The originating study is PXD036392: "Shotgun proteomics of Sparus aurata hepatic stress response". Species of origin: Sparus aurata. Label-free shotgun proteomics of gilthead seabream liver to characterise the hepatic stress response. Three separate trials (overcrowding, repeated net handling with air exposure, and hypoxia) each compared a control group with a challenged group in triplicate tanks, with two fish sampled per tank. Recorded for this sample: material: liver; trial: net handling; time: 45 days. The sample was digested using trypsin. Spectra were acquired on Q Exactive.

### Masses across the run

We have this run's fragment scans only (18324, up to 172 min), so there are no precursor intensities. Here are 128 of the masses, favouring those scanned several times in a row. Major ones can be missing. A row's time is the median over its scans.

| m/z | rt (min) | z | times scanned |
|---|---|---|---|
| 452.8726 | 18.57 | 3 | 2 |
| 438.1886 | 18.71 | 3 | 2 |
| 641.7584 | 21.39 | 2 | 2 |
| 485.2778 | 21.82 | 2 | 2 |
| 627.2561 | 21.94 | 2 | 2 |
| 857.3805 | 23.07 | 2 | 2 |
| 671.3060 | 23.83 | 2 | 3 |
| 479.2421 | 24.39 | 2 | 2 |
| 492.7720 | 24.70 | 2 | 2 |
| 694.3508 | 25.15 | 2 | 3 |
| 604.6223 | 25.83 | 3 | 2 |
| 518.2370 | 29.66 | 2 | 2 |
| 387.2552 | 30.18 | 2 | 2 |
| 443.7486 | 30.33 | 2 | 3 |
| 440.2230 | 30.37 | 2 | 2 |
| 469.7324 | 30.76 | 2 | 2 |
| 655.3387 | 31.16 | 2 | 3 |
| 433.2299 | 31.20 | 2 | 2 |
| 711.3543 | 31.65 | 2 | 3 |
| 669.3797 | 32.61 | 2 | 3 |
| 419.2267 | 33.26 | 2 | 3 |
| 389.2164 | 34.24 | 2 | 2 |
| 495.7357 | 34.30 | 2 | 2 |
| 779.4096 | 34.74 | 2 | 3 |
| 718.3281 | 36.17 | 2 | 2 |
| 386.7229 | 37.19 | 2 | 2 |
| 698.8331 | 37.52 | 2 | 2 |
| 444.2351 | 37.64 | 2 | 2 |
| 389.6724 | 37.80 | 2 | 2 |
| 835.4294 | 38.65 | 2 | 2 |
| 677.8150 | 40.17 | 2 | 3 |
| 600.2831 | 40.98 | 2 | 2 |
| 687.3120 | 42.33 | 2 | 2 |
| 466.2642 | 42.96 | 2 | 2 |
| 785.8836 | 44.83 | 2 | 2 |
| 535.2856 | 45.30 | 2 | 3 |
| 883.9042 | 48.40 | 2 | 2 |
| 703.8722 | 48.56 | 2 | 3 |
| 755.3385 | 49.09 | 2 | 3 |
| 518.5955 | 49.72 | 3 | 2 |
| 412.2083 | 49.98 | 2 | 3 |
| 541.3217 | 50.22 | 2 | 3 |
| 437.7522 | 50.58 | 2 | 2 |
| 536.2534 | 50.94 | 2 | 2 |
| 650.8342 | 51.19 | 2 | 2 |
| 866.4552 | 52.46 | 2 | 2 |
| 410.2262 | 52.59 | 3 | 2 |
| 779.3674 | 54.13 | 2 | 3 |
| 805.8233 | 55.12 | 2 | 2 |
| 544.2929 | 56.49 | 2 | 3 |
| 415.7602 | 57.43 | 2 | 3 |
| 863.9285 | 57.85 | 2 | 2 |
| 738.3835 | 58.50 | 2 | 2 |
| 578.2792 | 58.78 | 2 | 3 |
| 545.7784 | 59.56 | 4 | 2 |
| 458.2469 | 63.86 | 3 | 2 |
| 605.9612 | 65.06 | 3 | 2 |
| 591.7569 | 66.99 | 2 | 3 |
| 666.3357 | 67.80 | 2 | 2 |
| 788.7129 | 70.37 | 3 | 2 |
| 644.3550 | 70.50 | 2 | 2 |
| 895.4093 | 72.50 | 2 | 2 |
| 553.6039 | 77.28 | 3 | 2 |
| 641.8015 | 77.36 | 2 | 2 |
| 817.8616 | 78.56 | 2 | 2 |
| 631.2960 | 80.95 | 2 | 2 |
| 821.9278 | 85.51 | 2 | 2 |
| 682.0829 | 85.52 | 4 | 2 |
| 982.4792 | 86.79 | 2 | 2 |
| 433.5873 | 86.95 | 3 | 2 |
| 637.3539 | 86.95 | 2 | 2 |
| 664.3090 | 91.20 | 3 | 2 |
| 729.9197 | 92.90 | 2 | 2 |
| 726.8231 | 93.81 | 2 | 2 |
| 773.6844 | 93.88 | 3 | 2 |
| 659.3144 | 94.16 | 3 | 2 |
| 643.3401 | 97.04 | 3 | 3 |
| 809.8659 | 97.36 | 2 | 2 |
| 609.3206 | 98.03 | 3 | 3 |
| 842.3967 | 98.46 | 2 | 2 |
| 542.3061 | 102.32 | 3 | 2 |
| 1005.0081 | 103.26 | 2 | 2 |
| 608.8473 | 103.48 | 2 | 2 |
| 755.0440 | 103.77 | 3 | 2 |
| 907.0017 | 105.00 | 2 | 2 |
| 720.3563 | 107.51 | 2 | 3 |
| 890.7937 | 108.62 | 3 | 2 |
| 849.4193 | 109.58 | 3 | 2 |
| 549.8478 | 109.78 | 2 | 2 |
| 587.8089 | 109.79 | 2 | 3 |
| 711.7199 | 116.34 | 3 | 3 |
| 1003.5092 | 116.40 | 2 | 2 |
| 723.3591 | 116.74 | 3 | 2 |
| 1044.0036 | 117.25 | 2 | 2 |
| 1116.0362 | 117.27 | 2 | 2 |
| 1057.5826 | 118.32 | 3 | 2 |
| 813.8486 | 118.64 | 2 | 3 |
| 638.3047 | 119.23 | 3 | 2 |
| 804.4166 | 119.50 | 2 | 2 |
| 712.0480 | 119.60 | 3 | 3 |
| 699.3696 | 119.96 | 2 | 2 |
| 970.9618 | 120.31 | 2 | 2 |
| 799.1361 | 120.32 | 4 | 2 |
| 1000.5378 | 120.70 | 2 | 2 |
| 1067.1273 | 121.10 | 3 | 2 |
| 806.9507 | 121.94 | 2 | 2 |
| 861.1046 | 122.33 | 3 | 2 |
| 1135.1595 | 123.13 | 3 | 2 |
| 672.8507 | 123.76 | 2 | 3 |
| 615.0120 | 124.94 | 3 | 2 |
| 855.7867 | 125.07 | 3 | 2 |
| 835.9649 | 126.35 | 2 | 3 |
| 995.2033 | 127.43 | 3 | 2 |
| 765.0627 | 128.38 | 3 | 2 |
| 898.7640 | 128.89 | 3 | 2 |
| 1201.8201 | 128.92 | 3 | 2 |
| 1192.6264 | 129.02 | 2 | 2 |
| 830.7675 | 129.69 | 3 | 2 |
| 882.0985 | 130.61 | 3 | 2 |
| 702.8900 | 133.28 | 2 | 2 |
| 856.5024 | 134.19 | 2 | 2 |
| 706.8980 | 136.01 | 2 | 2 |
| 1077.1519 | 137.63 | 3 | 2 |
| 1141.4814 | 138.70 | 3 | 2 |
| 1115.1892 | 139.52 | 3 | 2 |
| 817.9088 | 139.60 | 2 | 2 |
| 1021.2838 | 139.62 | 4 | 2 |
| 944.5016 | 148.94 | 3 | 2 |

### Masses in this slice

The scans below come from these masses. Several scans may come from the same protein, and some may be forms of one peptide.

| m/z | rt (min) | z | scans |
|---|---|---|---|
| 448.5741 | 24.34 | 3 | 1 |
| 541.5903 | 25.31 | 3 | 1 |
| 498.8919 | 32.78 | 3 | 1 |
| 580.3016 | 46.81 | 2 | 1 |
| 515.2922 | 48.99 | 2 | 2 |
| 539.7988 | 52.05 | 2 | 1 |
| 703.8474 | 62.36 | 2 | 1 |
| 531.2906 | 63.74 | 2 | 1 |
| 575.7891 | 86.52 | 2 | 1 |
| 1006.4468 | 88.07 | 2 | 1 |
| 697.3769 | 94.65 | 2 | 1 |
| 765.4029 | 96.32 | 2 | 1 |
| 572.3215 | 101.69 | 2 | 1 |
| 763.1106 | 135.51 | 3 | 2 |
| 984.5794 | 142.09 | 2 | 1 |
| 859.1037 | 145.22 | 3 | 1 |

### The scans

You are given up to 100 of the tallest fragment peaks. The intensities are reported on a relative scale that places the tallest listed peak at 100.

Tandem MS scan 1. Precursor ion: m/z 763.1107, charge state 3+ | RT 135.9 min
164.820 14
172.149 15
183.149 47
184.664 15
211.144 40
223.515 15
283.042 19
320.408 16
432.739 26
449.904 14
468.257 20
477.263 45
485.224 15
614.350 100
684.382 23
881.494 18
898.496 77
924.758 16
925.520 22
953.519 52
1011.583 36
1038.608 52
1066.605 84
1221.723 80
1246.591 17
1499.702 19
Top candidate: YRLPPGPTALPLIGNLPQLEK
Reliability: probable
Next best: none close
Ions assigned:
- 183.15: int(LP-CO)
- 211.14: int(LP)
- 432.74: b8-H2O^2
- 468.26: b9-H2O^2
- 477.26: b9^2
- 614.35: y5
- 684.38: b6
- 898.50: y8
- 925.52: a9
- 953.52: b9
- 1011.58: y9
- 1038.61: a10
- 1066.61: b10
- 1221.72: y11

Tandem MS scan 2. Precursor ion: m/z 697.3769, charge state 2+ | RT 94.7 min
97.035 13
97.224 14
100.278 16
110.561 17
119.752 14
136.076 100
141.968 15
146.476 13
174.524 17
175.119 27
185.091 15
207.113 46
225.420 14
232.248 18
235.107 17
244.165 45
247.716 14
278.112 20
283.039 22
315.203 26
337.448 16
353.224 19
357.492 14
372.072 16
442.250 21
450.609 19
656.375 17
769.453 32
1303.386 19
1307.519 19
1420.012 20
Top candidate: AYYNLLNQVAPK
Reliability: probable
Next best: none close
Ions assigned:
- 136.08: Y immonium
- 207.11: a2
- 235.11: b2
- 244.17: y2
- 278.11: int(YN)
- 315.20: y3
- 656.38: y6
- 769.45: y7

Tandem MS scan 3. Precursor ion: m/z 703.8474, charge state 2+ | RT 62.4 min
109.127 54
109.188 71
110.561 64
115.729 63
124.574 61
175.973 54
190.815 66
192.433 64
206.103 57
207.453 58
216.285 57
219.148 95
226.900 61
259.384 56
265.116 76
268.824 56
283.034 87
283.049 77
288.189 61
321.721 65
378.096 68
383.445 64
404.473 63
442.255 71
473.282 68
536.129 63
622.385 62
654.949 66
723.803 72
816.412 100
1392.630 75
Top candidate: TYTPQDIDGQLR
Reliability: probable
Next best: none close
Ions assigned:
- 265.12: b2
- 473.28: y4
- 816.41: y7

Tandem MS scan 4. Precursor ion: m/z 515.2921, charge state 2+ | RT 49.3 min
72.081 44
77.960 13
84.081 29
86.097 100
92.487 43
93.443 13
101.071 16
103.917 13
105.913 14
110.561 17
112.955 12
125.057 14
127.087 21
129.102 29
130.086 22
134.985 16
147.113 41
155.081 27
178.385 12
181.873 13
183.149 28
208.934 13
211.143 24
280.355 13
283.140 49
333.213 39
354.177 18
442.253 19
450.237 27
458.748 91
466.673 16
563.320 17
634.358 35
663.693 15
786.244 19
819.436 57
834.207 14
Top candidate: LPGQAMVSVK
Reliability: secure
Next best: none close
Ions assigned:
- 72.08: V immonium
- 84.08: K-NH3 immonium
- 86.10: L/I immonium
- 101.07: Q immonium
- 127.09: int(PG-CO)
- 129.10: y1-H2O
- 130.09: y1-NH3
- 147.11: y1
- 155.08: int(PG)
- 183.15: a2
- 211.14: b2
- 283.14: int(PGQ)
- 333.21: y3
- 354.18: int(PGQA)
- 450.24: b5-NH3
- 458.75: y9^2
- 563.32: y5
- 634.36: y6
- 819.44: y8

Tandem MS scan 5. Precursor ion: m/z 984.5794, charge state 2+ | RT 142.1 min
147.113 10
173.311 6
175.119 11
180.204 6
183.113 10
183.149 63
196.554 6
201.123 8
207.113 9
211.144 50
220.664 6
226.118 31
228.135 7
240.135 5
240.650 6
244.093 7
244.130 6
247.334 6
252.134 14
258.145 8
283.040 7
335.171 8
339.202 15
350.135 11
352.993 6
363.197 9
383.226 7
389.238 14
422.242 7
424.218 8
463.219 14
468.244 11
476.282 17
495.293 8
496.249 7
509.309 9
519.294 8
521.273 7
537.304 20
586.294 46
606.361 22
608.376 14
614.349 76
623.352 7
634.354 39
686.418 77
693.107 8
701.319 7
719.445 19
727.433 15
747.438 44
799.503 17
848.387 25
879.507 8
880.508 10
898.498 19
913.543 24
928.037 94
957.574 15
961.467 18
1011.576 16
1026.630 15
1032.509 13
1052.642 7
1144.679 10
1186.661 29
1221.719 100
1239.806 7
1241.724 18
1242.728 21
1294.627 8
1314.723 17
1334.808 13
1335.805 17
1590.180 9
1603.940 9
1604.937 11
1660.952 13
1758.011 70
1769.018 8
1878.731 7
Against scan 1, the neutral mass is about 319.17 Da lighter. Shared peaks include that scan's y5, y8, y9 and y11. Moved by the same mass: scan 1's b9 to 634.35 (b7 here), b10 to 747.44 (b8 here).
Top candidate: LPPGPTALPLIGNLPQLEK
Reliability: secure
Next best: none close
Ions assigned:
- 147.11: y1
- 183.15: a2
- 211.14: b2
- 226.12: int(PQ)
- 228.14: int(NL)
- 252.13: int(PPG)
- 258.15: y2-H2O
- 339.20: int(LPQ)
- 383.23: int(PTAL)
- 389.24: y3
- 424.22: int(PGPTA)
- 468.24: int(PQLE)
- 495.29: int(PLIGN)
- 521.27: int(PPGPTA)
- 537.30: int(PGPTAL)
- 606.36: a7
- 608.38: int(PLIGNL)
- 614.35: y5
- 634.35: b7
- 719.45: a8
- 727.43: y6
- 747.44: b8
- 879.51: y17^2
- 898.50: y8
- 928.04: y18^2
- 957.57: b10
- 1011.58: y9
- 1052.64: b11-H2O
- 1221.72: y11
- 1241.72: b13
- 1242.73: b13 13C
- 1334.81: y12
- 1335.81: y12 13C
- 1603.94: y15
- 1604.94: y15 13C
- 1660.95: y16
- 1758.01: y17

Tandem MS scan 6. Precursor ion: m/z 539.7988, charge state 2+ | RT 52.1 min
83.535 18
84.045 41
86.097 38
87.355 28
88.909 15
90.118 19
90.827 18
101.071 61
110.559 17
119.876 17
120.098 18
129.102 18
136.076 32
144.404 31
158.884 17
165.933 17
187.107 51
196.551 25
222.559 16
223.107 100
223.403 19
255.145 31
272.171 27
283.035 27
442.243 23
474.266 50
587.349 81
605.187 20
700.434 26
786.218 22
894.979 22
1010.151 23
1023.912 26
Top candidate: SYQIITTPR
Reliability: secure
Next best: none close
Ions assigned:
- 84.05: Q-NH3 immonium
- 86.10: L/I immonium
- 101.07: Q immonium
- 136.08: Y immonium
- 223.11: a2
- 255.15: y2-NH3
- 272.17: y2
- 474.27: y4
- 587.35: y5
- 700.43: y6

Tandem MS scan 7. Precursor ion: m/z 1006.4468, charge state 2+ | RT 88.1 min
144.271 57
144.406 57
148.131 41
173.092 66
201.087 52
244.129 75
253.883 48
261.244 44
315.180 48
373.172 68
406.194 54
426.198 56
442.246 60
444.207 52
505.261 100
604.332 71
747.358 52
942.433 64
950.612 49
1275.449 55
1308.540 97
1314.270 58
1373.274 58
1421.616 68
Top candidate: TAAEAFLENDDAC[Carbamidomethyl]VVDSGK
Reliability: secure
Next best: none close
Ions assigned:
- 173.09: b2
- 201.09: int(AE)
- 244.13: b3
- 373.17: b4
- 406.19: y4
- 426.20: b5-H2O
- 444.21: b5
- 505.26: y5
- 604.33: y6
- 1308.54: y12
- 1421.62: y13

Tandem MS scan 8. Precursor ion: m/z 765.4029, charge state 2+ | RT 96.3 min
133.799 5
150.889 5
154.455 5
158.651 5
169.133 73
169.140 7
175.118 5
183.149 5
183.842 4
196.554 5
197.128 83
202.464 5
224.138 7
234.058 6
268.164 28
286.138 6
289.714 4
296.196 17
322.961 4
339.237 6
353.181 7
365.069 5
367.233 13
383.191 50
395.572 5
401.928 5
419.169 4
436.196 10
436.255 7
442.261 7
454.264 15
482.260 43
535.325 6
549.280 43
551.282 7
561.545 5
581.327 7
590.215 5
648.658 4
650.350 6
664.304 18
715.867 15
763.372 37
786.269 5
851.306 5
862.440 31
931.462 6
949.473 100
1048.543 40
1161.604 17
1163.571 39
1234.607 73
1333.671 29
Top candidate: VPVADVSVVDLTC[Carbamidomethyl]R
Reliability: secure
Next best: none close
Ions assigned:
- 169.13: a2
- 175.12: y1
- 197.13: b2
- 268.16: int(PVA)
- 286.14: int(VAD)
- 296.20: b3
- 339.24: a4
- 367.23: b4
- 383.19: int(PVAD)
- 419.17: y3-NH3
- 436.20: y3
- 454.26: a5
- 482.26: b5
- 549.28: y4
- 581.33: b6
- 650.35: b7-H2O
- 664.30: y5
- 715.87: y13^2
- 763.37: y6
- 862.44: y7
- 931.46: y8-H2O
- 949.47: y8
- 1048.54: y9
- 1163.57: y10
- 1234.61: y11
- 1333.67: y12

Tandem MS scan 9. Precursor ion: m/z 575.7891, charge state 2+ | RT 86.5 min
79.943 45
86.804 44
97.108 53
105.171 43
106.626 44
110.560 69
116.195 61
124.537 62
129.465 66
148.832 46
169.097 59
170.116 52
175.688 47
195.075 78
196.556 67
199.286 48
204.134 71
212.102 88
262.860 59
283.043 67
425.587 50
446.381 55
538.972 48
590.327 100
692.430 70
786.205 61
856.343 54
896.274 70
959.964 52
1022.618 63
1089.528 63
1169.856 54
Top candidate: NPAFMPFAAGK
Reliability: probable
Next best: none close
Ions assigned:
- 195.08: b2-NH3
- 204.13: y2
- 212.10: b2
- 590.33: y6

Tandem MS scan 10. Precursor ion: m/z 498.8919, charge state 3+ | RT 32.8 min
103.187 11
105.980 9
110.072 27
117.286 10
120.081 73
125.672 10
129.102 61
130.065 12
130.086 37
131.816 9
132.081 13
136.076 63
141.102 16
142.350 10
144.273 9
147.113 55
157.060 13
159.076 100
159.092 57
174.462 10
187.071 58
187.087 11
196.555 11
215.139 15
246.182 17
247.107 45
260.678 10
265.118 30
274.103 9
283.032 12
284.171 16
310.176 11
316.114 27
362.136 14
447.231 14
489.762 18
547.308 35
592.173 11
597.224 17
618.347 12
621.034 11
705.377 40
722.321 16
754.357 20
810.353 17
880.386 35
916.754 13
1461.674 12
Top candidate: DAELWASAHDDHK
Reliability: secure
Next best: none close
Ions assigned:
- 110.07: H immonium
- 129.10: y1-H2O
- 130.09: y1-NH3
- 147.11: y1
- 159.08: a2
- 159.09: W immonium
- 187.07: b2
- 284.17: y2
- 316.11: b3
- 722.32: y6
- 880.39: y8

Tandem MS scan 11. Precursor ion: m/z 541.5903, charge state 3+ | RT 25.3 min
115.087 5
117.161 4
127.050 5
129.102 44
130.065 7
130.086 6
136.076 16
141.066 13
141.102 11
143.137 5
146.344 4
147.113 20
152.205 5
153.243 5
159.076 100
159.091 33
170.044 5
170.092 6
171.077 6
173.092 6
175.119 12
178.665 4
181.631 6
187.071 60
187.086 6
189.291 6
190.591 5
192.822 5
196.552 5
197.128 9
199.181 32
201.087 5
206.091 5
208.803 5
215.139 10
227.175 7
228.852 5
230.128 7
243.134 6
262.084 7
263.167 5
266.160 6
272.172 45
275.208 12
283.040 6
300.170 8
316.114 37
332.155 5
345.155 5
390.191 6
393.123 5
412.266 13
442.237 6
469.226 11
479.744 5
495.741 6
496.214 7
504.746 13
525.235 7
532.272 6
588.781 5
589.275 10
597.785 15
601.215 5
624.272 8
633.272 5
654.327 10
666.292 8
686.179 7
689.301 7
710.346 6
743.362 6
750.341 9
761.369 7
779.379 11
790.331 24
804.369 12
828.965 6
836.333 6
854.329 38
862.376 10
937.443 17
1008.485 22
Against scan 10, the neutral mass is about 128.10 Da heavier. Recurring here: scan 10's b2, b3 and y1. Shifted by that mass: that scan's y2 to 412.27 (y3 here), y8 to 1008.49 (y9 here).
Top candidate: DAELWASAHDDHKK
Reliability: secure
Next best: none close
Ions assigned:
- 129.10: y1-H2O
- 130.09: y1-NH3
- 147.11: y1
- 159.08: a2
- 159.09: W immonium
- 173.09: int(AE-CO)
- 187.07: b2
- 201.09: int(AE)
- 215.14: int(EL-CO)
- 243.13: int(EL)
- 266.16: int(HK)
- 275.21: y2
- 300.17: int(LW)
- 316.11: b3
- 345.16: int(WAS)
- 390.19: y6^2
- 412.27: y3
- 469.23: y8^2
- 495.74: y9-H2O^2
- 496.21: int(DDHK)
- 504.75: y9^2
- 588.78: y10-H2O^2
- 589.28: y10-NH3^2
- 597.79: y10^2
- 654.33: y11^2
- 761.37: y6-H2O
- 779.38: y6
- 937.44: y8
- 1008.49: y9

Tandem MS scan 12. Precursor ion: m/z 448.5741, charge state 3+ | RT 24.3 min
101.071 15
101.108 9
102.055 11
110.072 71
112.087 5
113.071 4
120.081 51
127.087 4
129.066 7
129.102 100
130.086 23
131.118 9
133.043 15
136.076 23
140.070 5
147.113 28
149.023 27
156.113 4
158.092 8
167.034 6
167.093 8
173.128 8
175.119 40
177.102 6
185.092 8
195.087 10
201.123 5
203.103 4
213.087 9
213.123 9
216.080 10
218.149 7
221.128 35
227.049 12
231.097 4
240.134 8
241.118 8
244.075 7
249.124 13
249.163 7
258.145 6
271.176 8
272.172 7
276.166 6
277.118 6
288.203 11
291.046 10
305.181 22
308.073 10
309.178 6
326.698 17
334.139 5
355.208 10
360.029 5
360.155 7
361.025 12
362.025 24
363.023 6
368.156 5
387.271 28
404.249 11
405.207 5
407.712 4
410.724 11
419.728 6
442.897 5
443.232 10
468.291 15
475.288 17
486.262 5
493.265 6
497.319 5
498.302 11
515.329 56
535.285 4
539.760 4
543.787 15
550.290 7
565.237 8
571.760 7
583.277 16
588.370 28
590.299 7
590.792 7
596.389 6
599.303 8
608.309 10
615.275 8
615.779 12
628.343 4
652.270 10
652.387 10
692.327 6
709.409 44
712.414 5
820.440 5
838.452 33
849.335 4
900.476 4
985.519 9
Top candidate: KETFEGHQVLR
Reliability: secure
Next best: none close
Ions assigned:
- 101.07: Q immonium
- 101.11: a1
- 102.06: E immonium
- 110.07: H immonium
- 112.09: R-NH3 immonium
- 120.08: F immonium
- 158.09: y1-NH3
- 175.12: y1
- 240.13: b2-H2O
- 241.12: b2-NH3
- 258.15: b2
- 271.18: y2-NH3
- 288.20: y2
- 326.70: y5^2
- 334.14: int(FEG)
- 355.21: y6^2
- 387.27: y3
- 410.72: y7-H2O^2
- 419.73: y7^2
- 442.90: precursor-NH3^3
- 493.27: y8^2
- 497.32: y4-H2O
- 498.30: y4-NH3
- 515.33: y4
- 543.79: y9^2
- 599.30: y10-H2O^2
- 608.31: y10^2
- 652.39: y5
- 692.33: b6
- 709.41: y6
- 820.44: y7-H2O
- 838.45: y7
- 985.52: y8

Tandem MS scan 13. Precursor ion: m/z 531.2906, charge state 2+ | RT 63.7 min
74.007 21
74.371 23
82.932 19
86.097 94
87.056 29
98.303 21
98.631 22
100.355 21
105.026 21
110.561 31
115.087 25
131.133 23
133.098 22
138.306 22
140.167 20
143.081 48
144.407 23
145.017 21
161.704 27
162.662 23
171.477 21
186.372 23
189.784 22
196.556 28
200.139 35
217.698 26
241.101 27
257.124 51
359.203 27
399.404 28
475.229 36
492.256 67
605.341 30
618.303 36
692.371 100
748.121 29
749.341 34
Top candidate: AANLSLPGYR
Reliability: secure
Next best: none close
Ions assigned:
- 86.10: L/I immonium
- 87.06: N immonium
- 115.09: a2
- 143.08: b2
- 257.12: b3
- 475.23: y4-NH3
- 492.26: y4
- 605.34: y5
- 692.37: y6

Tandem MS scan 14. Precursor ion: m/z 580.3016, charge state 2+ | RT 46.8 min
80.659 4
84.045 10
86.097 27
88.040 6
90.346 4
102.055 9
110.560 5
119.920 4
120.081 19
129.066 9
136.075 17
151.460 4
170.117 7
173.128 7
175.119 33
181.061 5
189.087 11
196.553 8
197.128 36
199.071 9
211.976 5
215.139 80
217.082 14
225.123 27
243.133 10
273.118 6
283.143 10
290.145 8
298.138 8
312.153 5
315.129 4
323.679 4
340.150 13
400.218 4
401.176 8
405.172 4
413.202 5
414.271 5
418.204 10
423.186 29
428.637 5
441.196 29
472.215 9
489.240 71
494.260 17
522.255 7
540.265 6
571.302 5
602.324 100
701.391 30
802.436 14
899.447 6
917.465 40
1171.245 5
Top candidate: EIDTVIAQDR
Reliability: secure
Next best: none close
Ions assigned:
- 84.05: E-H2O immonium
- 86.10: L/I immonium
- 88.04: D immonium
- 102.06: a1
- 175.12: y1
- 189.09: int(DT-CO)
- 199.07: int(DT-H2O)
- 215.14: a2
- 217.08: int(DT)
- 225.12: b2-H2O
- 243.13: b2
- 273.12: y2-NH3
- 290.15: y2
- 315.13: int(AQD)
- 340.15: b3-H2O
- 401.18: y3-NH3
- 418.20: y3
- 441.20: b4-H2O
- 472.22: y4-NH3
- 489.24: y4
- 540.27: b5-H2O
- 602.32: y5
- 701.39: y6
- 802.44: y7
- 899.45: y8-H2O
- 917.47: y8

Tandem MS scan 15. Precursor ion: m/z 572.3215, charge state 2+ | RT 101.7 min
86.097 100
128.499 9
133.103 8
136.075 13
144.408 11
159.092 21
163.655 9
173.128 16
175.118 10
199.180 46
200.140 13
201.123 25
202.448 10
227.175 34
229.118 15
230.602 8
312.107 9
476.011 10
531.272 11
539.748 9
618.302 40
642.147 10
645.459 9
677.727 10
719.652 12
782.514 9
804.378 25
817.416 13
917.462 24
Top candidate: LIIWSPVC[Carbamidomethyl]R
Reliability: secure
Next best: none close
Ions assigned:
- 86.10: L/I immonium
- 159.09: W immonium
- 175.12: y1
- 199.18: a2
- 227.18: b2
- 531.27: y4
- 618.30: y5
- 804.38: y6
- 917.46: y7

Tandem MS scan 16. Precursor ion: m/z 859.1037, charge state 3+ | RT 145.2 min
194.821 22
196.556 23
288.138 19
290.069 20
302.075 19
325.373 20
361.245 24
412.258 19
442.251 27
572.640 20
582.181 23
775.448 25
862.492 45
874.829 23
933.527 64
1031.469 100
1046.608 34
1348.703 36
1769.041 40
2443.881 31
Top candidate: GVHFNTFGGNPVAC[Carbamidomethyl]AIASSVLDTIK
Reliability: probable
Next best: none close
Ions assigned:
- 361.25: y3
- 775.45: y7
- 862.49: y8
- 933.53: y9
- 1031.47: b10
- 1046.61: y10
- 1348.70: y13

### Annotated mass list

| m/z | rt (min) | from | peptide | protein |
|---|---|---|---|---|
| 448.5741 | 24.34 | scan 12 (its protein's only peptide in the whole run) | KETFEGHQVLR | CPA1 (rests on one peptide) |
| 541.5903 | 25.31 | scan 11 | DAELWASAHDDHKK | Saxitoxin and tetrodotoxin-binding protein 1-like (A0A671UWA6) |
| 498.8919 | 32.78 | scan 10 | DAELWASAHDDHK | Saxitoxin and tetrodotoxin-binding protein 1-like (A0A671UWA6) |
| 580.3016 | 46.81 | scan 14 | EIDTVIAQDR | Cytochrome P450, family 2, subfamily Y, polypeptide 3 (A0A671WT51) |
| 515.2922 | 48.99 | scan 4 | LPGQAMVSVK | KMO |
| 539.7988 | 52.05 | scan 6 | SYQIITTPR | a variant or close relative of Cytochrome P450, family 2, subfamily Y, polypeptide 3 (A0A671WT51) |
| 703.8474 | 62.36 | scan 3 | TYTPQDIDGQLR | Zgc:152951 (A0A671XD13) |
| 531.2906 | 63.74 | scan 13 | AANLSLPGYR | LCP1 |
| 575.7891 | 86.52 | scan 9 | NPAFMPFAAGK | Cytochrome P450, family 2, subfamily Y, polypeptide 3 (A0A671WT51) |
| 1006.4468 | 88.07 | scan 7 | TAAEAFLENDDAC[Carbamidomethyl]VVDSGK | Zgc:152951 (A0A671XD13) |
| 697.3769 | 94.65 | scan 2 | AYYNLLNQVAPK | LCP1 |
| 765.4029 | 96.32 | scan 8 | VPVADVSVVDLTC[Carbamidomethyl]R | GAPDHS |
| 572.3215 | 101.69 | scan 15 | LIIWSPVC[Carbamidomethyl]R | GPX1 |
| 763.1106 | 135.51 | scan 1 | YRLPPGPTALPLIGNLPQLEK | Cytochrome P450, family 2, subfamily Y, polypeptide 3 (A0A671WT51) |
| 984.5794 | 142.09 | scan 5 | LPPGPTALPLIGNLPQLEK | Cytochrome P450, family 2, subfamily Y, polypeptide 3 (A0A671WT51) |
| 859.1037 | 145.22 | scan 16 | GVHFNTFGGNPVAC[Carbamidomethyl]AIASSVLDTIK | AGXT2 |

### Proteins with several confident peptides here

- Scans 1, 5, 6, 9 and 14: 5 peptides of Cytochrome P450, family 2, subfamily Y, polypeptide 3 (LOC115575969, A0A671WT51) or of its close relatives.
- Scans 2 and 13: 2 peptides of Lymphocyte cytosolic protein 1 (L-plastin) (LCP1, A0A671TQQ4). These scans cover residues 41-50 and 292-303 of its 508 residues.
- Scans 3 and 7: 2 peptides of Zgc:152951 (zgc:152951, A0A671XD13). These scans cover residues 398-428 of its 492 residues.
- Scans 10 and 11: 2 peptides of Saxitoxin and tetrodotoxin-binding protein 1-like (LOC115577674, A0A671UWA6). These scans cover residues 164-177 of its 226 residues.